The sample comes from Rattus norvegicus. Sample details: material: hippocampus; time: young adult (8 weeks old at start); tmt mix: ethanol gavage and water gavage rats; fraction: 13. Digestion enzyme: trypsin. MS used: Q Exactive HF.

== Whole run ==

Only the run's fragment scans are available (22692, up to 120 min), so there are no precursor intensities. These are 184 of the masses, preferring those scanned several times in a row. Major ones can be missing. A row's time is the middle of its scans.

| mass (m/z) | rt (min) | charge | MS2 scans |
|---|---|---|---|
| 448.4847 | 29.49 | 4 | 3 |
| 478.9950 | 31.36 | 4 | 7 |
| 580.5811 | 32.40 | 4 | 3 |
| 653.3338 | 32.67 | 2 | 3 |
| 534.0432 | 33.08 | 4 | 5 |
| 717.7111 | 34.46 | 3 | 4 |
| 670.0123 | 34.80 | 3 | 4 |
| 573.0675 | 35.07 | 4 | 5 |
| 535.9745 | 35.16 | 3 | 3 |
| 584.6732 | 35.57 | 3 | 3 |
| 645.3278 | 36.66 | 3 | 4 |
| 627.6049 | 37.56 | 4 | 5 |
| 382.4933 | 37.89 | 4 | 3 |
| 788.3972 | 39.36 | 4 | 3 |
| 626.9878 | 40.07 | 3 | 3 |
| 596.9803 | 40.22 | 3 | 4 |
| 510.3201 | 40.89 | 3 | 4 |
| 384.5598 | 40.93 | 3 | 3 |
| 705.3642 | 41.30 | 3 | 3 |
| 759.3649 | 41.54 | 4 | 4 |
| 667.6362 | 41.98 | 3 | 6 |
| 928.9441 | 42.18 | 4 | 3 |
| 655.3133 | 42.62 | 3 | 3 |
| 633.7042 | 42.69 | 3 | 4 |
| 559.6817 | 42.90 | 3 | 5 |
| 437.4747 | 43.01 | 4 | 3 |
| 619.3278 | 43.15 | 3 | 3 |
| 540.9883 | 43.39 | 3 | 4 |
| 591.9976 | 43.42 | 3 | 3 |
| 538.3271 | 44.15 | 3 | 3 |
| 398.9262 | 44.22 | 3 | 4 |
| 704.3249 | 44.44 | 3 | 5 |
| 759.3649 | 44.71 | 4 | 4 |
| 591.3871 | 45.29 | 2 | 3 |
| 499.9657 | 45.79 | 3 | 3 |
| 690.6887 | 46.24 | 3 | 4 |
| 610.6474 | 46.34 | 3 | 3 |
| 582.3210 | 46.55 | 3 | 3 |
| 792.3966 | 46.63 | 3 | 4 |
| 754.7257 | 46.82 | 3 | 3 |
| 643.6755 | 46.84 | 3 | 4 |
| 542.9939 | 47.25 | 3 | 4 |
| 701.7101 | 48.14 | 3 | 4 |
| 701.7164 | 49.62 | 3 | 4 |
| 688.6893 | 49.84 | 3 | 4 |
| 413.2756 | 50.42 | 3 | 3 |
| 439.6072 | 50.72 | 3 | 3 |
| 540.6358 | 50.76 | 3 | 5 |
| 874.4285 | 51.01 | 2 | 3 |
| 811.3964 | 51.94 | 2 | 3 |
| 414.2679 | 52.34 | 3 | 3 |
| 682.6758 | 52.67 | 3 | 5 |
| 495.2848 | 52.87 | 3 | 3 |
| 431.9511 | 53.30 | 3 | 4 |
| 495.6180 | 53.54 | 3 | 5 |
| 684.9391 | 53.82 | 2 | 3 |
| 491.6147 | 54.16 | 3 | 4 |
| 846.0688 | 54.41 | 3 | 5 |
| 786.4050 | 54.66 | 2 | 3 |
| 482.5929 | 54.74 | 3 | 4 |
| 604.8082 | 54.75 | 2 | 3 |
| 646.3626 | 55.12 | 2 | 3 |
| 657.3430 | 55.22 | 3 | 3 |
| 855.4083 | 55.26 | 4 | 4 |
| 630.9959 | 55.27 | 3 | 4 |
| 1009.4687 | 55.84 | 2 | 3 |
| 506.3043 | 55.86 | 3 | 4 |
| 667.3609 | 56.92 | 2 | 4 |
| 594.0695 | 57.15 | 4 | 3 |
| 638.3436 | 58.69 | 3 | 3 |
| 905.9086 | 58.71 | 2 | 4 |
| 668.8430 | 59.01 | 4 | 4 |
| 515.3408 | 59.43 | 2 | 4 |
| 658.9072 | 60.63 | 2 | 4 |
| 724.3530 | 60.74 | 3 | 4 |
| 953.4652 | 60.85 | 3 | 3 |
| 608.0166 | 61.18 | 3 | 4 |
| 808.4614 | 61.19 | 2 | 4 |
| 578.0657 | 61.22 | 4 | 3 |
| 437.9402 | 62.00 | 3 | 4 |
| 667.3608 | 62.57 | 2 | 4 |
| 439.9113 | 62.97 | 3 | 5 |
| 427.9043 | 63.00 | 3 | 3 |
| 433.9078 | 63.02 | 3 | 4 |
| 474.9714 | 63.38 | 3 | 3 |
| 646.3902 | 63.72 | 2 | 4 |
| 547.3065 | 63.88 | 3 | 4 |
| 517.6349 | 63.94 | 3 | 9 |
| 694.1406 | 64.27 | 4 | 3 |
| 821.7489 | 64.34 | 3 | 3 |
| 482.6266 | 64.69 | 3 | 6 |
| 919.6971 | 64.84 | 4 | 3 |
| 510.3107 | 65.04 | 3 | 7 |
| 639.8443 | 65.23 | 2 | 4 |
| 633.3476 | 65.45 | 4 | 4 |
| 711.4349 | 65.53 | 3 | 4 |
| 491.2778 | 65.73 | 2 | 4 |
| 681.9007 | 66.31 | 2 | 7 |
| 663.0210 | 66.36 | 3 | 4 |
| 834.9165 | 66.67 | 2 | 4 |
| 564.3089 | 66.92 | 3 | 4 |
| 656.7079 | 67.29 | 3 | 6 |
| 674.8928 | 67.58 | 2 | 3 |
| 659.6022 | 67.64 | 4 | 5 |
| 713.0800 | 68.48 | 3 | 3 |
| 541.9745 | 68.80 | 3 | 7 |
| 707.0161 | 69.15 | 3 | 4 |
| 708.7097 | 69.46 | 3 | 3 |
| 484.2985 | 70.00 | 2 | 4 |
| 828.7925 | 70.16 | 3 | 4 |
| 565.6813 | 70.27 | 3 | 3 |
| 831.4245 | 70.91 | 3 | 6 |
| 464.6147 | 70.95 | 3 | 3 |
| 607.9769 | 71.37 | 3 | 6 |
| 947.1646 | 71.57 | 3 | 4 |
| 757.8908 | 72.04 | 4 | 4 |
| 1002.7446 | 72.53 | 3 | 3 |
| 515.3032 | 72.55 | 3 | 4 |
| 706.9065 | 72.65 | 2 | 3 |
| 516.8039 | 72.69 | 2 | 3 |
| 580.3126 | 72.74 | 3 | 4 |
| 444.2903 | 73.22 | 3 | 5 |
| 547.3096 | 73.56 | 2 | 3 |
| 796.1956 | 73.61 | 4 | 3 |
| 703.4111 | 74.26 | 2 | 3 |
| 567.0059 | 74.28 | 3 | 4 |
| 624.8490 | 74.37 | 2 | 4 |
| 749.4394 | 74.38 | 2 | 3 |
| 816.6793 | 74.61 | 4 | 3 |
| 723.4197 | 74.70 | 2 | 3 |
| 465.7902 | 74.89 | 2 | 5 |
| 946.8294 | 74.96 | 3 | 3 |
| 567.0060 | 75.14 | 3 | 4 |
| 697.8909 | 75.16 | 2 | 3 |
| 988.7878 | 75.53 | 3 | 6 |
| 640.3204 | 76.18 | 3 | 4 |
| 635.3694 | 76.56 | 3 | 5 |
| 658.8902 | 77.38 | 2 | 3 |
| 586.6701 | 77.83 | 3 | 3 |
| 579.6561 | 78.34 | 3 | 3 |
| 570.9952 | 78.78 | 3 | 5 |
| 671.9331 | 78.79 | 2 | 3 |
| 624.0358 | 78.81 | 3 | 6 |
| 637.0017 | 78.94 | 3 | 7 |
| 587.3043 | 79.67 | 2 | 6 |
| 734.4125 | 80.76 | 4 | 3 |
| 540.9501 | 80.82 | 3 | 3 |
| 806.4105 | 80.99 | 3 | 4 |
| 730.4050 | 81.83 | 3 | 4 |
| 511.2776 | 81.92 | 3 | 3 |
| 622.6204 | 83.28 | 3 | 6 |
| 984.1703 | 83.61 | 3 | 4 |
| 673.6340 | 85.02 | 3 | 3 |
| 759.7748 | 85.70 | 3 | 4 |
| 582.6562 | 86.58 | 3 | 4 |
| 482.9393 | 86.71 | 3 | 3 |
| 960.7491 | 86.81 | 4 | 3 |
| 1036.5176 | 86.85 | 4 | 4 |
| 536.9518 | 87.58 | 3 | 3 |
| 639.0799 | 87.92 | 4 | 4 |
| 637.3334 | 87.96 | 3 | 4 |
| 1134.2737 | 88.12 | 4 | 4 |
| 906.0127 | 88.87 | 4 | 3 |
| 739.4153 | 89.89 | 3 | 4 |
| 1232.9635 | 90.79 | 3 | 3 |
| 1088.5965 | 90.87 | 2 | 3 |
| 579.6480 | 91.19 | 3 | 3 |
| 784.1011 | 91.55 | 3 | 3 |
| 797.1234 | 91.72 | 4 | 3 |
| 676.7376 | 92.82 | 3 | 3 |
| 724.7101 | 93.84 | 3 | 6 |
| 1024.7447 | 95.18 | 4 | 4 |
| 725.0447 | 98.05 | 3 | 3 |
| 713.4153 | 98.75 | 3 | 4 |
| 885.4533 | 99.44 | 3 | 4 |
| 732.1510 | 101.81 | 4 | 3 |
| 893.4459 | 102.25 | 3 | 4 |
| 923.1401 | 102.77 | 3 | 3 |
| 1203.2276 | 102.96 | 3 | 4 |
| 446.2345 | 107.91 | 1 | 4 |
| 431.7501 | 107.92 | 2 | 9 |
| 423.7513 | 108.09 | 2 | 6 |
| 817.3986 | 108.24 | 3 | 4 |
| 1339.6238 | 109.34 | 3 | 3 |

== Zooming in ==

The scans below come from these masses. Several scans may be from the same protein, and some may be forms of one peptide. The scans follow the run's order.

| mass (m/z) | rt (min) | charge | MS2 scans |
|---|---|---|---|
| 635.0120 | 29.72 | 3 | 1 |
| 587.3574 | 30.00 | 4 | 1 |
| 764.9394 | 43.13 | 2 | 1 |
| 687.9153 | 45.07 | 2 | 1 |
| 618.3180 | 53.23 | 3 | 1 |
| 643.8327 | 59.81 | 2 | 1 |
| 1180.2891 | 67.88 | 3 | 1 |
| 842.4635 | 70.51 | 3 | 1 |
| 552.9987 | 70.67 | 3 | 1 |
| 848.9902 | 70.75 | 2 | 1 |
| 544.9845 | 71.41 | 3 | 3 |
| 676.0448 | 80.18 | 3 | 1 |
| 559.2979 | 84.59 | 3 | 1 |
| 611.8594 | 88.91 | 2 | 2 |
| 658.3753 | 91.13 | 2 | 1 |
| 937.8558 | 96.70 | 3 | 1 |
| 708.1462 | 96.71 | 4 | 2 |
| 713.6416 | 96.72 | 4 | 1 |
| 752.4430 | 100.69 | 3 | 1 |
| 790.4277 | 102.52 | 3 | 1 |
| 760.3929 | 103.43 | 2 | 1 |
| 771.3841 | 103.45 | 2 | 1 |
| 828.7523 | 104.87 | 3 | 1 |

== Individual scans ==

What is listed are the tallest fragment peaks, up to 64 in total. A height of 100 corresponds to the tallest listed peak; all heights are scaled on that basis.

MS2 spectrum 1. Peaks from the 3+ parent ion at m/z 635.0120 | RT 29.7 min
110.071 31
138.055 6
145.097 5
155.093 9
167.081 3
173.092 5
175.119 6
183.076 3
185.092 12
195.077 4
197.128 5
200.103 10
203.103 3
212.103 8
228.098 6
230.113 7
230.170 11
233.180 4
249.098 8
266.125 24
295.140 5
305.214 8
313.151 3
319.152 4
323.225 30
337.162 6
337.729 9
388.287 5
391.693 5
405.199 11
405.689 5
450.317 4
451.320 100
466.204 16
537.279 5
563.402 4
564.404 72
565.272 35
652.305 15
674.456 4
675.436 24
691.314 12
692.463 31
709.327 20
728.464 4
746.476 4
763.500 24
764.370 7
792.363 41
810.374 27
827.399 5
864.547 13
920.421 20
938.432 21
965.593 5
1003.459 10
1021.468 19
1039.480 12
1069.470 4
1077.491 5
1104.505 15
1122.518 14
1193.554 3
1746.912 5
Possible peptides:
#1 HQAEVSGTQTTAQLK[TMTpro]	99%
Protein: Neuronal cell adhesion molecule (Nrcam, P97686)
Assignments:
  451.320 y1
  564.404 y2
  692.463 y3
  763.500 y4
  864.547 y5
  965.593 y6
  266.125 b2
  337.162 b3
  466.204 b4
  565.272 b5
  652.305 b6
  709.327 b7
  810.374 b8
  405.689 b8^2
  938.432 b9
  1039.480 b10
  674.456 y3-18
  675.436 y3-17
  746.476 y4-17
  249.098 b2-17
  319.152 b3-18
  691.314 b7-18
  792.363 b8-18
  920.421 b9-18
  1021.468 b10-18
  1122.518 b11-18
  1193.554 b12-18
  537.279 a5
  145.097 internal TA-28
  173.092 internal TA
  185.092 internal TT-18
  200.103 internal QA
  203.103 internal TT
  212.103 internal TQ-18
  230.113 internal TQ
  110.071 H immonium
  305.214 intact tag

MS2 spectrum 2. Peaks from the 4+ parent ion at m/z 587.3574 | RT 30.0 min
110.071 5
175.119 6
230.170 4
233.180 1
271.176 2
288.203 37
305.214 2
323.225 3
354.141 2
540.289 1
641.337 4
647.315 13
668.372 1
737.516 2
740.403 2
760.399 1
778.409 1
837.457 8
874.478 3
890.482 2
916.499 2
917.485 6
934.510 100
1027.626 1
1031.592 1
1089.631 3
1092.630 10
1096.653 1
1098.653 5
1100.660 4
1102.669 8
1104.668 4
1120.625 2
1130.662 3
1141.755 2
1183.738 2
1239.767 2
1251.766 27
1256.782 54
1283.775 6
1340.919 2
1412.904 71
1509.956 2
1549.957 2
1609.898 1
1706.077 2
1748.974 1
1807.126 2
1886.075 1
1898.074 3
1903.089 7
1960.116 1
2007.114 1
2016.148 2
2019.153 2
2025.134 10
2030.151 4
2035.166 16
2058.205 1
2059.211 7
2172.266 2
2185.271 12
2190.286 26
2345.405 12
Possible peptides:
#1 [TMTpro]-K[TMTpro]K[TMTpro]QDPPVTHDLR	99%
Protein: DnaJ (Hsp40) homolog, subfamily B, member 1 (Predicted), isoform CRA_a (Dnajb1_predicted, A6IYD8)
Assignments:
  175.119 y1
  288.203 y2
  540.289 y4
  641.337 y5
  740.403 y6
  837.457 y7
  934.510 y8
  1609.898 y11
  737.516 b1
  1412.904 b4
  1509.956 b5
  1706.077 b7
  1807.126 b8
  2059.211 b10
  271.176 y2-17
  916.499 y8-18
  917.485 y8-17
  354.141 internal THD
  647.315 internal PPVTHD
  110.071 H immonium
  305.214 intact tag

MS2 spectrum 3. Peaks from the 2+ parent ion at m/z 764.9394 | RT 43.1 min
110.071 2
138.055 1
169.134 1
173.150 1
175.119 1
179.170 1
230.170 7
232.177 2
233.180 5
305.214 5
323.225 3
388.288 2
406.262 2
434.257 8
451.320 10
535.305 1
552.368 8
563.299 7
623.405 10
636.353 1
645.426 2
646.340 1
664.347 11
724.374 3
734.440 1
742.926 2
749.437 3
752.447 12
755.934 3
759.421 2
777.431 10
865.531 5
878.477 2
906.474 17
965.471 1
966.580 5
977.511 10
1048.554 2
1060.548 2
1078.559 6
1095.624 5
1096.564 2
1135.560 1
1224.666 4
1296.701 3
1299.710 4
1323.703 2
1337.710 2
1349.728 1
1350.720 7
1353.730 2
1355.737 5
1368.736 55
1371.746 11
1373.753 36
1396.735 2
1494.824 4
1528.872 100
Possible peptides:
#1 [TMTpro]-EETIEATK[TMTpro]	99%
Protein: Neurofilament light polypeptide (Nefl, P19527)
Assignments:
  451.320 y1
  552.368 y2
  623.405 y3
  752.447 y4
  865.531 y5
  966.580 y6
  1095.624 y7
  434.257 b1
  563.299 b2
  664.347 b3
  777.431 b4
  906.474 b5
  977.511 b6
  1078.559 b7
  734.440 y4-18
  646.340 b3-18
  759.421 b4-18
  1060.548 b7-18
  406.262 a1
  535.305 a2
  636.353 a3
  749.437 a4
  878.477 a5
  755.934 parent-18^2
  1528.872 parent
  305.214 intact tag

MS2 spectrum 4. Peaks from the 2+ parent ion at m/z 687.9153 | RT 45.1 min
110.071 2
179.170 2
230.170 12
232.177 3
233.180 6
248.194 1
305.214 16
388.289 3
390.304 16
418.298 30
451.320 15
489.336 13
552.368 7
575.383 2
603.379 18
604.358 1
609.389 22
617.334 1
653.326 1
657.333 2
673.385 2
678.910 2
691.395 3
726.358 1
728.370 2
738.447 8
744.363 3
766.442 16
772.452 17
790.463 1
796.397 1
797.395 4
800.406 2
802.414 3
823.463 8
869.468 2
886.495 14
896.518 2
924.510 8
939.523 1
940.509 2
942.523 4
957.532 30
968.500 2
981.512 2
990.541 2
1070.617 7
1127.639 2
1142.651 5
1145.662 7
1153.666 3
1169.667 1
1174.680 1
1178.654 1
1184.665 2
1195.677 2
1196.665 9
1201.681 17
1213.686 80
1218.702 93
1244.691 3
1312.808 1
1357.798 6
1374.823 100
Possible peptides: no peptide assigned

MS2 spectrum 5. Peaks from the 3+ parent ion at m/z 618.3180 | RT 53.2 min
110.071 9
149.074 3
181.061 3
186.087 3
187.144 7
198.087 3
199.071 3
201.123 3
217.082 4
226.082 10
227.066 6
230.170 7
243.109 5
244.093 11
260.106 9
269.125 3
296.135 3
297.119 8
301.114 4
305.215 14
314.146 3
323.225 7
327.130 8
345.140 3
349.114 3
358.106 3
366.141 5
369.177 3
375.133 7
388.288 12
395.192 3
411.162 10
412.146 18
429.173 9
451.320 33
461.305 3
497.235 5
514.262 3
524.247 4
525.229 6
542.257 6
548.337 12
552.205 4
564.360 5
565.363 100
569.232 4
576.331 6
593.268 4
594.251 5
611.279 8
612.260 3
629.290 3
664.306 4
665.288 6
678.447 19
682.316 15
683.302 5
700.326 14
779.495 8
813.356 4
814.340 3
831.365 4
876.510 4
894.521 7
Possible peptides:
#1 QNADISAMQDTINK[TMTpro]	99%
Protein: Neurofilament light polypeptide (Nefl, P19527)
Assignments:
  451.320 y1
  565.363 y2
  678.447 y3
  779.495 y4
  894.521 y5
  243.109 b2
  314.146 b3
  429.173 b4
  542.257 b5
  629.290 b6
  700.326 b7
  831.365 b8
  548.337 y2-17
  876.510 y5-18
  226.082 b2-17
  296.135 b3-18
  297.119 b3-17
  411.162 b4-18
  412.146 b4-17
  524.247 b5-18
  525.229 b5-17
  611.279 b6-18
  612.260 b6-17
  682.316 b7-18
  683.302 b7-17
  813.356 b8-18
  814.340 b8-17
  514.262 a5
  186.087 internal NA
  199.071 internal DT-18
  201.123 internal IS
  217.082 internal DT
  244.093 internal QD
  260.106 internal MQ
  301.114 internal NAD
  327.130 internal QDT-18
  345.140 internal QDT
  375.133 internal MQD
  305.215 intact tag

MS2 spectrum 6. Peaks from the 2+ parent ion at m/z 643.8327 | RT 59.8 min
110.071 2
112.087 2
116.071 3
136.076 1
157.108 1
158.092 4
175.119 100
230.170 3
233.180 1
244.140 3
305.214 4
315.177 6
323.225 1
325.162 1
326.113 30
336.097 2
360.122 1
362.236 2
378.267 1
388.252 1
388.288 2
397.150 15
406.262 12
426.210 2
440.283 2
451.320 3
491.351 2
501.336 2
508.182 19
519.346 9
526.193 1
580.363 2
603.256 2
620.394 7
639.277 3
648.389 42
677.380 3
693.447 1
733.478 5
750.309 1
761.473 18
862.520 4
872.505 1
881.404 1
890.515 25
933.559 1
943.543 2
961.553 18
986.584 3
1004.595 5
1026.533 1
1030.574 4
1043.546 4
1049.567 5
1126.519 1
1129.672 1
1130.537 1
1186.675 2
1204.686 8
Possible peptides:
#1 [TMTpro]-TLEIEAC[Trioxidation]R	90%
Protein: Neurofilament light polypeptide (Nefl, P19527)
Assignments:
  175.119 y1
  326.113 y2
  397.150 y3
  526.193 y4
  639.277 y5
  881.404 y7
  406.262 b1
  519.346 b2
  648.389 b3
  761.473 b4
  890.515 b5
  961.553 b6
  157.108 y1-18
  158.092 y1-17
  508.182 y4-18
  750.309 y6-18
  501.336 b2-18
  872.505 b5-18
  943.543 b6-18
  378.267 a1
  491.351 a2
  620.394 a3
  733.478 a4
  862.520 a5
  933.559 a6
  112.087 R-17 immonium
  305.214 intact tag

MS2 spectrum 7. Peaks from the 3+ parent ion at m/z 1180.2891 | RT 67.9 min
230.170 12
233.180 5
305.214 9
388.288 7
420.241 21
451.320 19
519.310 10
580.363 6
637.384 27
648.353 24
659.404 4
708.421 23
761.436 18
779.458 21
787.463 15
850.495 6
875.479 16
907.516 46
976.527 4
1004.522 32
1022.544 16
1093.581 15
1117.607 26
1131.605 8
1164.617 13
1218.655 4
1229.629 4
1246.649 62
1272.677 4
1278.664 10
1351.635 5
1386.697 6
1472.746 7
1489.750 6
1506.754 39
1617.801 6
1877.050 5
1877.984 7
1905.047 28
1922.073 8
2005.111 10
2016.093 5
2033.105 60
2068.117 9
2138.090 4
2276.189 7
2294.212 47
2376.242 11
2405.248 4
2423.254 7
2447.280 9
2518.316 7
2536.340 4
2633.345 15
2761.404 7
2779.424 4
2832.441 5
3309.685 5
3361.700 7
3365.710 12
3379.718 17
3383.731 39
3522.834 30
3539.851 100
Possible peptides:
#1 [TMTpro]-DVELNELEPEK[TMTpro]QPMNAADGAAAGEK[TMTpro]	99%
Protein: Amino acid transporter heavy chain SLC3A2 (Slc3a2, Q794F9)
Assignments:
  451.320 y1
  580.363 y2
  637.384 y3
  708.421 y4
  779.458 y5
  850.495 y6
  907.516 y7
  1022.544 y8
  1093.581 y9
  1164.617 y10
  1278.664 y11
  1506.754 y13
  420.241 b1
  519.310 b2
  648.353 b3
  761.436 b4
  875.479 b5
  1004.522 b6
  1117.607 b7
  1246.649 b8
  1472.746 b10
  1905.047 b11
  2033.105 b12
  2276.189 y17-17
  2518.316 y19-17
  2761.404 y21-17
  1229.629 b8-17
  2016.093 b12-17
  976.527 a6
  1218.655 a8
  1877.050 a11
  2005.111 a12
  659.404 internal PEK[TMTpro]
  787.463 internal PEK[TMTpro]Q
  305.214 intact tag

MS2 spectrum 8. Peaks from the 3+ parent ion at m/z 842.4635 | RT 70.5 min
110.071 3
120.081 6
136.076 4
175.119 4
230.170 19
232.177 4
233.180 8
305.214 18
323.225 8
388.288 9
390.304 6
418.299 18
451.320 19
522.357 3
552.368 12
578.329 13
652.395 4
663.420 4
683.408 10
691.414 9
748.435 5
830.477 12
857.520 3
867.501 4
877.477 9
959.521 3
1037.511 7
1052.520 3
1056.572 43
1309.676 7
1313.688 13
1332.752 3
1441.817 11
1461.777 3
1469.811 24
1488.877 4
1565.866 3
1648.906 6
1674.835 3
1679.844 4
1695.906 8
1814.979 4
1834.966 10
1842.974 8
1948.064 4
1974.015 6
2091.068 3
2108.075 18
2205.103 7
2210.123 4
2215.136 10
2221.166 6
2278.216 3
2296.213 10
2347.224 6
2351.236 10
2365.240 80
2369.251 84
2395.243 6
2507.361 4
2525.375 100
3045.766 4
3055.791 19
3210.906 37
Possible peptides:
#1 [TMTpro]-LC[Carbamidomethyl]IGEC[Carbamidomethyl]K[TMTpro]PEFMTK[TMTpro]	99%
Protein: Plexin-A2 (Plxna2, D3ZWP6)
Assignments:
  451.320 y1
  552.368 y2
  683.408 y3
  830.477 y4
  959.521 y5
  1056.572 y6
  1488.877 y7
  1648.906 y8
  1834.966 y10
  1948.064 y11
  2108.075 y12
  418.299 b1
  578.329 b2
  691.414 b3
  748.435 b4
  877.477 b5
  1037.511 b6
  1469.811 b7
  1695.906 b9
  1842.974 b10
  1974.015 b11
  2091.068 y12-17
  390.304 a1
  663.420 a3
  1441.817 a7
  1814.979 a10
  2525.375 parent
  120.081 F immonium
  305.214 intact tag

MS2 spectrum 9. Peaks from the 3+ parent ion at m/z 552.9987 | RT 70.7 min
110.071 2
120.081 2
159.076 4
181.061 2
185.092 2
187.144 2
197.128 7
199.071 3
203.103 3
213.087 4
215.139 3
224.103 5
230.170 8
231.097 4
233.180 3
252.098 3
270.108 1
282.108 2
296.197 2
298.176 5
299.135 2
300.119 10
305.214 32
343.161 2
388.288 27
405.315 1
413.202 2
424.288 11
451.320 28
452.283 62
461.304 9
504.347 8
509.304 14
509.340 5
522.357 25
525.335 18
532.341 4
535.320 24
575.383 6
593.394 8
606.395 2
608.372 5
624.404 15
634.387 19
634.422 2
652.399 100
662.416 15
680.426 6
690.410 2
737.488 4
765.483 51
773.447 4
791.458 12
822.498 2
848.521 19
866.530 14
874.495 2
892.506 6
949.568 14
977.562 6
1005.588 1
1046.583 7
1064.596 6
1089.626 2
Possible peptides:
#1 [TMTpro]-FTVLTE[Dehydrated]SAAK[TMTpro]	55%
#2 [TMTpro]-FTVLTES[Dehydrated]AAK[TMTpro]	35%
Same sequence; the site is what is uncertain.
Protein: Neurofilament light polypeptide (Nefl, P19527)
Assignments, assuming the first:
  451.320 y1
  522.357 y2
  593.394 y3
  680.426 y4
  791.458 y5
  892.506 y6
  1005.588 y7
  452.283 b1
  652.399 b3
  765.483 b4
  866.530 b5
  977.562 b6
  1064.596 b7
  504.347 y2-18
  575.383 y3-18
  662.416 y4-18
  773.447 y5-18
  874.495 y6-18
  535.320 b2-18
  634.387 b3-18
  848.521 b5-18
  1046.583 b7-18
  424.288 a1
  525.335 a2
  624.404 a3
  737.488 a4
  949.568 a6
  159.076 internal SA
  181.061 internal E[Dehydrated]S-18
  185.092 internal TE[Dehydrated]-28
  187.144 internal LT-28
  197.128 internal LT-18
  199.071 internal E[Dehydrated]S
  213.087 internal TE[Dehydrated]
  215.139 internal LT
  252.098 internal E[Dehydrated]SA-18
  270.108 internal E[Dehydrated]SA
  282.108 internal TE[Dehydrated]S-18
  300.119 internal TE[Dehydrated]S
  413.202 internal LTE[Dehydrated]S
  120.081 F immonium
  305.214 intact tag

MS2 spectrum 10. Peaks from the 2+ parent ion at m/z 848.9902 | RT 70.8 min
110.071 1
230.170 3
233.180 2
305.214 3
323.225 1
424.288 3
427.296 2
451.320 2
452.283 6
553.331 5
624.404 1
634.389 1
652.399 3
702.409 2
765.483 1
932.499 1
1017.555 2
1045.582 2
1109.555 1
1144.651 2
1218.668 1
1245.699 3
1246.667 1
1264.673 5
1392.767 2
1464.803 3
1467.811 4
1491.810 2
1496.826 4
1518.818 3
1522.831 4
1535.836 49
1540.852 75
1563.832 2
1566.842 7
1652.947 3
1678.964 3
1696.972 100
Possible peptides:
#1 [TMTpro]-FTVLTESAAK[TMTpro] plus a sodium ion in place of a proton (+21.982 Da), site not determined	40%
Protein: Neurofilament light polypeptide (Nefl, P19527), if the peptide is right
Assignments:
  451.320 y1
  932.499 y6
  1045.582 y7
  1144.651 y8
  1245.699 y9
  452.283 b1
  553.331 b2
  652.399 b3
  765.483 b4
  1017.555 b6
  1246.667 b9
  634.389 b3-18
  424.288 a1
  624.404 a3
  1218.668 a9
  1696.972 parent
  305.214 intact tag

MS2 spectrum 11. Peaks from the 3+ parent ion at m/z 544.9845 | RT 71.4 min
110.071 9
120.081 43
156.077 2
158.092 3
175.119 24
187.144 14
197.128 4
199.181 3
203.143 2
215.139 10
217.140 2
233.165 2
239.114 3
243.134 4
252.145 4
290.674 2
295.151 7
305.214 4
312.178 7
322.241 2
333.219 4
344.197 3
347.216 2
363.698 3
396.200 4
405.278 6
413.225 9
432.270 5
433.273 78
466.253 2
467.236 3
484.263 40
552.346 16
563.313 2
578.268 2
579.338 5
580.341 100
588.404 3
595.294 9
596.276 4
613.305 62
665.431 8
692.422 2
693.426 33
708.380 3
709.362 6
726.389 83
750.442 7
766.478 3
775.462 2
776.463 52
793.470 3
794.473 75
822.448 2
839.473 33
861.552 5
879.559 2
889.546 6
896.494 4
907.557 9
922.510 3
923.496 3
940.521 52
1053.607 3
Possible peptides:
#1 [TMTpro]-QFITILEATHR	99%
Protein: Phosphatidylserine lipase ABHD16A (Abhd16a, Q6MG55)
Assignments:
  175.119 y1
  312.178 y2
  413.225 y3
  484.263 y4
  613.305 y5
  726.389 y6
  363.698 y6^2
  839.473 y7
  940.521 y8
  1053.607 y9
  433.273 b1
  580.341 b2
  693.426 b3
  794.473 b4
  907.557 b5
  158.092 y1-17
  295.151 y2-17
  396.200 y3-17
  466.253 y4-18
  467.236 y4-17
  595.294 y5-18
  596.276 y5-17
  708.380 y6-18
  709.362 y6-17
  822.448 y7-17
  922.510 y8-18
  923.496 y8-17
  563.313 b2-17
  776.463 b4-18
  889.546 b5-18
  405.278 a1
  552.346 a2
  665.431 a3
  766.478 a4
  879.559 a5
  187.144 internal IT-28
  197.128 internal IT-18
  215.139 internal IT
  239.114 internal TH
  243.134 internal LE
  110.071 H immonium
  120.081 F immonium
  305.214 intact tag

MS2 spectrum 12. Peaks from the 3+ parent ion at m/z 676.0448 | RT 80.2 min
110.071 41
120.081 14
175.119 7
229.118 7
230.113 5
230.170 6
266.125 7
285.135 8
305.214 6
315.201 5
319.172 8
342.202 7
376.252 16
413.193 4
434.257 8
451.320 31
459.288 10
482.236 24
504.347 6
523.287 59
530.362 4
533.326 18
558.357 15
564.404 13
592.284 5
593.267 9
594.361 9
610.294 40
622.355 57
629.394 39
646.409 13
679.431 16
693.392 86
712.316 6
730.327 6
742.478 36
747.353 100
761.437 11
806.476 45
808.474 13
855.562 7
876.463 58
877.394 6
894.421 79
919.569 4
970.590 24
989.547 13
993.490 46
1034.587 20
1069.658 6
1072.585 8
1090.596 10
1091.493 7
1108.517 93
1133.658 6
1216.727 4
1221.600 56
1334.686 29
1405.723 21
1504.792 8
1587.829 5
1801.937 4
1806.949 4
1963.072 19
Possible peptides:
#1 [TMTpro]-EVLDDLTQEDLK[TMTpro]	99%
Protein: E3 ubiquitin-protein ligase listerin (Ltn1, F1M9Q3)
Assignments:
  451.320 y1
  564.404 y2
  679.431 y3
  808.474 y4
  434.257 b1
  533.326 b2
  646.409 b3
  761.437 b4
  876.463 b5
  989.547 b6
  1090.596 b7
  1072.585 b7-18
  305.214 intact tag

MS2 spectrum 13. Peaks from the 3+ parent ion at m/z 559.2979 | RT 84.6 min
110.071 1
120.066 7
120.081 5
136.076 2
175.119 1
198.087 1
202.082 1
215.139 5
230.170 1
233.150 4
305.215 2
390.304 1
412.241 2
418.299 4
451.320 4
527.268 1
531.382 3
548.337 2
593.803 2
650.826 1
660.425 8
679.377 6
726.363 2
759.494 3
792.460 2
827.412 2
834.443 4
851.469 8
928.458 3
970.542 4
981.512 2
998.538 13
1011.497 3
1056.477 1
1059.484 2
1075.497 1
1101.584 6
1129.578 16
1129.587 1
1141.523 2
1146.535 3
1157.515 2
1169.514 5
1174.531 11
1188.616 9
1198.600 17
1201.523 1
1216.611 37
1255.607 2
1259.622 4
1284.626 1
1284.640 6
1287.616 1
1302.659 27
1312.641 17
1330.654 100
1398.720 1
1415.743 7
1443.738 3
Possible peptides:
#1 [TMTpro]-RFNEFMSNILT	99%
Protein: Phosphatidylinositol 5-phosphate 4-kinase type-2 beta (Pip4k2b, O88377)
Assignments:
  120.066 y1
  233.150 y2
  851.469 b4
  998.538 b5
  1129.578 b6
  1216.611 b7
  1330.654 b8
  1443.738 b9
  215.139 y2-18
  834.443 b4-17
  981.512 b5-17
  1198.600 b7-18
  1312.641 b8-18
  970.542 a5
  1101.584 a6
  1188.616 a7
  1302.659 a8
  1415.743 a9
  202.082 internal SN
  120.081 F immonium
  305.215 intact tag
Probably mixed in: [TMTpro]-IIEVVDAIM[Oxidation]TTAQSHQR, charge 4, m/z 558.80; its peaks: y1 175.119, y4 527.268, b2 531.382, b3 660.425, y6 726.363, b4 759.494, y7 827.412, y8 928.458, y9 1075.497, y11 1259.622

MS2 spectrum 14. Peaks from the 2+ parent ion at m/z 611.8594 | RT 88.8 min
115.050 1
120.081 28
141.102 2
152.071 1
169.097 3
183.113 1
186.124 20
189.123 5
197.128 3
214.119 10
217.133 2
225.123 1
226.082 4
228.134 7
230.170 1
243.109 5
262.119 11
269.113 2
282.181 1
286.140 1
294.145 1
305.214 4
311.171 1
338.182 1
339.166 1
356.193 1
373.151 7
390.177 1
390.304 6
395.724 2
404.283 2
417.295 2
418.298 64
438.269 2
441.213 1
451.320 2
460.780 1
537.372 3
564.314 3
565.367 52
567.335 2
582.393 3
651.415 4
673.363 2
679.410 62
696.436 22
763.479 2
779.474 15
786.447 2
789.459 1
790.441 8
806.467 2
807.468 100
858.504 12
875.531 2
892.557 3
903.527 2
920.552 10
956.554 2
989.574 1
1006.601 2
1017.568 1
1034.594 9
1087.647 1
Possible peptides:
#1 [TMTpro]-LFNQINVA	99%
Protein: COP9 signalosome complex subunit 5 (Cops5, F7EUU4)
Assignments:
  189.123 y2
  418.298 b1
  565.367 b2
  679.410 b3
  807.468 b4
  920.552 b5
  1034.594 b6
  286.140 y3-17
  789.459 b4-18
  790.441 b4-17
  903.527 b5-17
  1017.568 b6-17
  390.304 a1
  537.372 a2
  651.415 a3
  779.474 a4
  892.557 a5
  1006.601 a6
  186.124 internal NV-28
  214.119 internal NV
  228.134 internal IN
  243.109 internal NQ
  262.119 internal FN
  356.193 internal NQI
  390.177 internal FNQ
  120.081 F immonium
  305.214 intact tag

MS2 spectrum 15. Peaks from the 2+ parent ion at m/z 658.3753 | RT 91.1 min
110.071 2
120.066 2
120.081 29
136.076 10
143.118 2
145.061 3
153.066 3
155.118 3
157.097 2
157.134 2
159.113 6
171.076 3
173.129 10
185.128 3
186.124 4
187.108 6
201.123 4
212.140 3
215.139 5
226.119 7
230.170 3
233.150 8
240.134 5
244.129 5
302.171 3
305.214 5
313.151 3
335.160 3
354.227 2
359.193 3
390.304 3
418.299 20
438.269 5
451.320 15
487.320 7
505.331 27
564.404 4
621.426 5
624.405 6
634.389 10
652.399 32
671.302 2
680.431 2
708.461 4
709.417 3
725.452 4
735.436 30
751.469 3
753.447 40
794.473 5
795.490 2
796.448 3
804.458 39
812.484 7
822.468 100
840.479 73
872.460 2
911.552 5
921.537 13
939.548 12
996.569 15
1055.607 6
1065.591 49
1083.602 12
Possible peptides:
#1 [TMTpro]-LSFTSVGSIT	99%
Protein: Neurofilament light polypeptide (Nefl, P19527)
Assignments:
  120.066 y1
  233.150 y2
  418.299 b1
  505.331 b2
  652.399 b3
  753.447 b4
  840.479 b5
  939.548 b6
  996.569 b7
  1083.602 b8
  215.139 y2-18
  302.171 y3-18
  359.193 y4-18
  487.320 b2-18
  634.389 b3-18
  735.436 b4-18
  822.468 b5-18
  921.537 b6-18
  1065.591 b8-18
  390.304 a1
  624.405 a3
  725.452 a4
  812.484 a5
  911.552 a6
  1055.607 a8
  145.061 internal GS
  157.097 internal VG
  159.113 internal SV-28
  173.129 internal SI-28
  187.108 internal SV
  201.123 internal SI
  226.119 internal SVG-18
  244.129 internal SVG
  120.081 F immonium
  305.214 intact tag

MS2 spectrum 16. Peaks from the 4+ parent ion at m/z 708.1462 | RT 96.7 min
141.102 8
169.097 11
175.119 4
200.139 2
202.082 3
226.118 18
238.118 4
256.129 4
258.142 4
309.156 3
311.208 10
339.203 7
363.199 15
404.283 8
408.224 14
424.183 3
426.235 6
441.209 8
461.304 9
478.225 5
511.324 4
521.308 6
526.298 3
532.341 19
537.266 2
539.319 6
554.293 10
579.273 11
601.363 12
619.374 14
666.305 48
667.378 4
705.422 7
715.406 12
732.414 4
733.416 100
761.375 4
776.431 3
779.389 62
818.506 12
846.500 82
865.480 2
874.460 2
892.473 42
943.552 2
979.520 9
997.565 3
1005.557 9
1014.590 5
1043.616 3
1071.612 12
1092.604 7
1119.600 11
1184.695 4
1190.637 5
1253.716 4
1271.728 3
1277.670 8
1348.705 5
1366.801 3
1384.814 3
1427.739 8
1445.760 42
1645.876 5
Possible peptides:
#1 [TMTpro]-VGASNLPAGISLPASANLLLSTDSTR	99%
Protein: Amino acid transporter heavy chain SLC3A2 (Slc3a2, Q794F9)
Assignments:
  175.119 y1
  363.199 y3
  478.225 y4
  579.273 y5
  666.305 y6
  779.389 y7
  892.473 y8
  1005.557 y9
  1119.600 y10
  1190.637 y11
  1277.670 y12
  1348.705 y13
  1445.760 y14
  1645.876 y16
  404.283 b1
  461.304 b2
  532.341 b3
  619.374 b4
  733.416 b5
  846.500 b6
  943.552 b7
  1014.590 b8
  1071.612 b9
  1184.695 b10
  1271.728 b11
  1384.814 b12
  761.375 y7-18
  874.460 y8-18
  1427.739 y14-18
  601.363 b4-18
  715.406 b5-18
  997.565 b8-17
  1253.716 b11-18
  1366.801 b12-18
  705.422 a5
  818.506 a6
  1043.616 a9
  141.102 internal PA-28
  169.097 internal PA
  202.082 internal SN
  226.118 internal PAG
  238.118 internal PAS-18
  256.129 internal PAS
  258.142 internal GIS
  339.203 internal LPAG
  426.235 internal PAGIS
  441.209 internal PASAN
  539.319 internal PAGISL
  554.293 internal PASANL

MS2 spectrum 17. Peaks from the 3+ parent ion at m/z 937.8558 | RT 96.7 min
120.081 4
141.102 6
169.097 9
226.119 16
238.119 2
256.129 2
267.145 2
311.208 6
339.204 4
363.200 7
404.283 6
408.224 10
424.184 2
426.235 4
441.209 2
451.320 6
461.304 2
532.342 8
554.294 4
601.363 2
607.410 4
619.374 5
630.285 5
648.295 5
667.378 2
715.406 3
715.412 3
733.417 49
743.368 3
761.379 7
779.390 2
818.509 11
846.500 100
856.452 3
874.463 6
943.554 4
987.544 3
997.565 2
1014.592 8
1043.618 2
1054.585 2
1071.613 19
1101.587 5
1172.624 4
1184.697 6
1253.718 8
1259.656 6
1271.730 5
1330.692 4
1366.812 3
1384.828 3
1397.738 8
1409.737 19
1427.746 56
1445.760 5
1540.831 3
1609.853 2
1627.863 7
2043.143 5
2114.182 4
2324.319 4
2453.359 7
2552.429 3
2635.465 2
Possible peptides: none found

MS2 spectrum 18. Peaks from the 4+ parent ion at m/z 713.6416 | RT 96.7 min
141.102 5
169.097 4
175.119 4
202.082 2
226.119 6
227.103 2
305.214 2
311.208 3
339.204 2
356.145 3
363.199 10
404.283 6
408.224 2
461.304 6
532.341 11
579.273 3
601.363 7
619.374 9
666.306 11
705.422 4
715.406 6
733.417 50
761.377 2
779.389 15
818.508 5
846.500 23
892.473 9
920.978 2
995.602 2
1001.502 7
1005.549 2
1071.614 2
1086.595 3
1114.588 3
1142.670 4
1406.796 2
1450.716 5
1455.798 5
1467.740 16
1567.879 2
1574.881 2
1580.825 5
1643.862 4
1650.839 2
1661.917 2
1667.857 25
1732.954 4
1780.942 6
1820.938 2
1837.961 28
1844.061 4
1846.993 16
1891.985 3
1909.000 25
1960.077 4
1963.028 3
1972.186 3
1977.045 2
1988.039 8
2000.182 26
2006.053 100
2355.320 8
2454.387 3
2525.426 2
Possible peptides: none found

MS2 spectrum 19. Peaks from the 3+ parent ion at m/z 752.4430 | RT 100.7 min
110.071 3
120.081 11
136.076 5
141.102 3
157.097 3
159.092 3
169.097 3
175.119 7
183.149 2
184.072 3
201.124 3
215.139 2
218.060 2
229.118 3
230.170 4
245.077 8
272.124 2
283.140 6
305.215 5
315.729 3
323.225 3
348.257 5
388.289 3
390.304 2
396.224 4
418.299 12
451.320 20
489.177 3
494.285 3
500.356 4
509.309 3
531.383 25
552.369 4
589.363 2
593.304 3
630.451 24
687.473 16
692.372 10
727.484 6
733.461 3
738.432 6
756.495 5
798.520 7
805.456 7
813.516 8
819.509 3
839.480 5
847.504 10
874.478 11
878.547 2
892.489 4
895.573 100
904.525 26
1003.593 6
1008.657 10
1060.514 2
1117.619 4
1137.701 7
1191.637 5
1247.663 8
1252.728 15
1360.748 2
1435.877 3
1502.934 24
Possible peptides:
#1 [TMTpro]-ILVGC[Carbamidomethyl]GVDELPANILLVR	99%
Protein: RING-type E3 ubiquitin transferase (Sh3rf3, M0R6D9)
Assignments:
  175.119 y1
  500.356 y4
  727.484 y6
  798.520 y7
  895.573 y8
  1008.657 y9
  1137.701 y10
  1252.728 y11
  418.299 b1
  531.383 b2
  630.451 b3
  687.473 b4
  847.504 b5
  904.525 b6
  1003.593 b7
  1247.663 b9
  1360.748 b10
  878.547 y8-17
  390.304 a1
  819.509 a5
  141.102 internal PA-28
  157.097 internal VG
  169.097 internal PA
  218.060 internal GC[Carbamidomethyl]
  245.077 internal DE
  272.124 internal GVD
  283.140 internal PAN
  396.224 internal LPAN
  509.309 internal PANIL
  305.215 intact tag

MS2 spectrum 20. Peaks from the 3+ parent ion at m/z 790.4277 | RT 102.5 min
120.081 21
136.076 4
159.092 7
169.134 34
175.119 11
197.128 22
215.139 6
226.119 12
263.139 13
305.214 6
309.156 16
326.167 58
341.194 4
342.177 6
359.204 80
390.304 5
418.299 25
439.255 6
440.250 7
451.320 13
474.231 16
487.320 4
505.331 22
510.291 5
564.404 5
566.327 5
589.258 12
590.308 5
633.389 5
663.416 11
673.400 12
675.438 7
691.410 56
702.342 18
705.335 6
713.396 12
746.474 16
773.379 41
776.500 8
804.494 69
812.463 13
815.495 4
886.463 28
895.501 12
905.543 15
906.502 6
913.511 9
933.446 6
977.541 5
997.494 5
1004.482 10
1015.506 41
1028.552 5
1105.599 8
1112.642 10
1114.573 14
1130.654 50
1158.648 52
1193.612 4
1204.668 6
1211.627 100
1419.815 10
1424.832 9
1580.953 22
Possible peptides:
#1 [TMTpro]-ISWLTN[Ammonia-loss]GVPVEIALDDPSR	65%
Protein: Neuronal cell adhesion molecule (Nrcam, P97686), if the peptide is right
Assignments:
  175.119 y1
  359.204 y3
  474.231 y4
  589.258 y5
  702.342 y6
  773.379 y7
  886.463 y8
  1015.506 y9
  1114.573 y10
  1211.627 y11
  418.299 b1
  505.331 b2
  691.410 b3
  804.494 b4
  905.543 b5
  1158.648 b8
  341.194 y3-18
  342.177 y3-17
  997.494 y9-18
  1193.612 y11-18
  487.320 b2-18
  673.400 b3-18
  390.304 a1
  663.416 a3
  776.500 a4
  1130.654 a8
  169.134 internal VP-28
  197.128 internal VP
  215.139 internal LT
  439.255 internal PVEI
  510.291 internal PVEIA
  159.092 W immonium
  305.214 intact tag

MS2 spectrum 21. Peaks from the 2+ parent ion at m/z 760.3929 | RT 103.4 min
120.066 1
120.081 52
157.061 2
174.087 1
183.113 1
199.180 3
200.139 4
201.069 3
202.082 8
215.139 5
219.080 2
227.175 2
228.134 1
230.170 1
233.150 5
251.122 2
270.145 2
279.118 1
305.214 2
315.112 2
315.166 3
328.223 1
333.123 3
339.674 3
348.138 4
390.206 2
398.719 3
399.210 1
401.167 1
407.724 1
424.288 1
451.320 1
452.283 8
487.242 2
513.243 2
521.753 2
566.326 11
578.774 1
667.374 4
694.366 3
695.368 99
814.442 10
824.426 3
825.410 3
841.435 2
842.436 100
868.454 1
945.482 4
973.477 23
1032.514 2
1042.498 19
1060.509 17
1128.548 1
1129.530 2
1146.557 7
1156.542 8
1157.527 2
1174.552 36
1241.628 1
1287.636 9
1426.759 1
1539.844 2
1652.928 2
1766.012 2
Compared with scan 13, this peptide measures about 156.10 Da lighter. Recurring here: scan 13's y1 and y2. Shifted by that mass: scan 13's b4 to 695.368 (b3 here), b5 to 842.436 (b4 here), b6 to 973.477 (b5 here), b7 to 1060.509 (b6 here), b8 to 1174.552 (b7 here).
Possible peptides:
#1 [TMTpro]-FNEFMSNILT	99%
Protein: Phosphatidylinositol 5-phosphate 4-kinase type-2 beta (Pip4k2b, O88377)
Assignments:
  120.066 y1
  233.150 y2
  825.410 y7
  452.283 b1
  566.326 b2
  695.368 b3
  842.436 b4
  973.477 b5
  1060.509 b6
  1174.552 b7
  1287.636 b8
  215.139 y2-18
  328.223 y3-18
  824.426 b4-18
  1042.498 b6-18
  1156.542 b7-18
  1157.527 b7-17
  424.288 a1
  667.374 a3
  814.442 a4
  945.482 a5
  1032.514 a6
  1146.557 a7
  174.087 internal SN-28
  199.180 internal IL-28
  200.139 internal NI-28
  201.069 internal MS-18
  202.082 internal SN
  219.080 internal MS
  227.175 internal IL
  228.134 internal NI
  251.122 internal FM-28
  279.118 internal FM
  315.112 internal MSN-18
  315.166 internal SNI
  333.123 internal MSN
  120.081 F immonium
  305.214 intact tag

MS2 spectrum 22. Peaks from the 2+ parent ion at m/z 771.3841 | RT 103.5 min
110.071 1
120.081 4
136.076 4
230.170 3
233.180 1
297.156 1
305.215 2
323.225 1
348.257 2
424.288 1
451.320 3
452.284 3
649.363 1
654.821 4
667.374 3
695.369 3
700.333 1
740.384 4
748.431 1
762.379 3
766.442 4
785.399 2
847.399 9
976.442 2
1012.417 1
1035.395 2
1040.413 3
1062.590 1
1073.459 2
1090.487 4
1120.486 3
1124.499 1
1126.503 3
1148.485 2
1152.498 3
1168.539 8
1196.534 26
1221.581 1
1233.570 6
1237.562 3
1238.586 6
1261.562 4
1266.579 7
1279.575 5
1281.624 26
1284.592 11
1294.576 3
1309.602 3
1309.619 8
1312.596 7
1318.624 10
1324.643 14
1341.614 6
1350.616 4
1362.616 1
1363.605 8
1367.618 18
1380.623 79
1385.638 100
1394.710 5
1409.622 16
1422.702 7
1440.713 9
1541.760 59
Possible peptides: none found

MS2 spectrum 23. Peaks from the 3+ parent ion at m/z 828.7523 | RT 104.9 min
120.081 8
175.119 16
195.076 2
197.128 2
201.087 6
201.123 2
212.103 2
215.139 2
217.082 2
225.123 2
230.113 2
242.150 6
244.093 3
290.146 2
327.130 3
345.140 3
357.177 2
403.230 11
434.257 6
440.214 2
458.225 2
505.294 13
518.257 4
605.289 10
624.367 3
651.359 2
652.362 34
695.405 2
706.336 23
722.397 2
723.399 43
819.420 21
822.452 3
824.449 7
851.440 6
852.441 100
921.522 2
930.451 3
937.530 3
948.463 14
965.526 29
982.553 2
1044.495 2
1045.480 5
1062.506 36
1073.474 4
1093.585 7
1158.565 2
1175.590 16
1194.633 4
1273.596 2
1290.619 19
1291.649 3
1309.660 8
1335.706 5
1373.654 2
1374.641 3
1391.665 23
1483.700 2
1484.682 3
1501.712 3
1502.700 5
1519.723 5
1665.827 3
Possible peptides:
#1 [TMTpro]-EAFAELQTDINELTSDLDR	99%
Protein: Plexin-A2 (Plxna2, D3ZWP6)
Assignments:
  175.119 y1
  290.146 y2
  403.230 y3
  518.257 y4
  605.289 y5
  706.336 y6
  819.420 y7
  948.463 y8
  1062.506 y9
  1175.590 y10
  1290.619 y11
  1391.665 y12
  1519.723 y13
  434.257 b1
  505.294 b2
  652.362 b3
  723.399 b4
  852.441 b5
  965.526 b6
  1093.585 b7
  1194.633 b8
  1309.660 b9
  1665.827 b12
  930.451 y8-18
  1044.495 y9-18
  1045.480 y9-17
  1158.565 y10-17
  1273.596 y11-17
  1373.654 y12-18
  1374.641 y12-17
  1501.712 y13-18
  1502.700 y13-17
  1291.649 b9-18
  624.367 a3
  695.405 a4
  824.449 a5
  937.530 a6
  197.128 internal LT-18
  201.087 internal AE
  212.103 internal QT-18
  215.139 internal LT
  217.082 internal TD
  230.113 internal QT
  242.150 internal LQ
  244.093 internal NE
  327.130 internal QTD-18
  345.140 internal QTD
  357.177 internal INE
  458.225 internal LQTD
  120.081 F immonium

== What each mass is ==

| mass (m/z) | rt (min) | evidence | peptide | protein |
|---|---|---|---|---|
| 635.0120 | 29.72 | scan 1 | HQAEVSGTQTTAQLK[TMTpro] | Nrcam |
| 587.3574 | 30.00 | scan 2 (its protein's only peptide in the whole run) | [TMTpro]-K[TMTpro]K[TMTpro]QDPPVTHDLR | DnaJ (Hsp40) homolog, subfamily B, member 1 (Predicted), isoform CRA_a (A6IYD8) (rests on one peptide) |
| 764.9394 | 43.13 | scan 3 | [TMTpro]-EETIEATK[TMTpro] | Nefl |
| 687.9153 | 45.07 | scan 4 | unassigned | - |
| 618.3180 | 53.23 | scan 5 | QNADISAMQDTINK[TMTpro] | Nefl |
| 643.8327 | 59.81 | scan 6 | [TMTpro]-TLEIEAC[Trioxidation]R | Nefl |
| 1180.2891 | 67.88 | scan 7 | [TMTpro]-DVELNELEPEK[TMTpro]QPMNAADGAAAGEK[TMTpro] | Slc3a2 |
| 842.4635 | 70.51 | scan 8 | [TMTpro]-LC[Carbamidomethyl]IGEC[Carbamidomethyl]K[TMTpro]PEFMTK[TMTpro] | Plxna2 |
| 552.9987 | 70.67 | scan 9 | [TMTpro]-FTVLTE[Dehydrated]SAAK[TMTpro] (site uncertain) | Nefl |
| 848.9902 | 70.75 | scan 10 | [TMTpro]-FTVLTESAAK[TMTpro] with a sodium ion in place of a proton (+21.982 Da) (unlocalised) (only a guess) | Nefl, if the peptide is right |
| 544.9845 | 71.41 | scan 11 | [TMTpro]-QFITILEATHR | Abhd16a |
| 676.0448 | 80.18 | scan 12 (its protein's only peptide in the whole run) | [TMTpro]-EVLDDLTQEDLK[TMTpro] | Ltn1 (rests on one peptide) |
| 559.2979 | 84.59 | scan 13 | [TMTpro]-RFNEFMSNILT | Pip4k2b |
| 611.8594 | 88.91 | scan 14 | [TMTpro]-LFNQINVA | Cops5 |
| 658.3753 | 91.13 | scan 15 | [TMTpro]-LSFTSVGSIT | Nefl |
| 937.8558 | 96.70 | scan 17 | unassigned | - |
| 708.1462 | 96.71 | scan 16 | [TMTpro]-VGASNLPAGISLPASANLLLSTDSTR | Slc3a2 |
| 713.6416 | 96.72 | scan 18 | unassigned | - |
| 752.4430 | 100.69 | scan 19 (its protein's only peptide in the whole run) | [TMTpro]-ILVGC[Carbamidomethyl]GVDELPANILLVR | Sh3rf3 (rests on one peptide) |
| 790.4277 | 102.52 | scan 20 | [TMTpro]-ISWLTN[Ammonia-loss]GVPVEIALDDPSR (uncertain) | Nrcam, if the peptide is right |
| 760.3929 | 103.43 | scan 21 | [TMTpro]-FNEFMSNILT | Pip4k2b |
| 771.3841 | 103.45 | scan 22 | unassigned | - |
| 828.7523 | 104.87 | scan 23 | [TMTpro]-EAFAELQTDINELTSDLDR | Plxna2 |

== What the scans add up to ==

- Scans 3, 5, 6, 9 and 15: 5 peptides of Neurofilament light polypeptide (Nefl, P19527). These scans cover residues 285-294, 317-324, 341-354, 401-410 and 456-463 of its 542 residues. Scan 10 may belong here too.
- Scans 7 and 16: 2 peptides of Amino acid transporter heavy chain SLC3A2 (Slc3a2, Q794F9). These scans cover residues 11-35 and 472-497 of its 527 residues.
- Scans 8 and 23: 2 peptides of Plexin-A2 (Plxna2, D3ZWP6). These scans cover residues 932-944 and 1291-1309 of its 1894 residues.
- Scans 13 and 21: 2 peptides of Phosphatidylinositol 5-phosphate 4-kinase type-2 beta (Pip4k2b, O88377). These scans cover residues 406-416 of its 416 residues.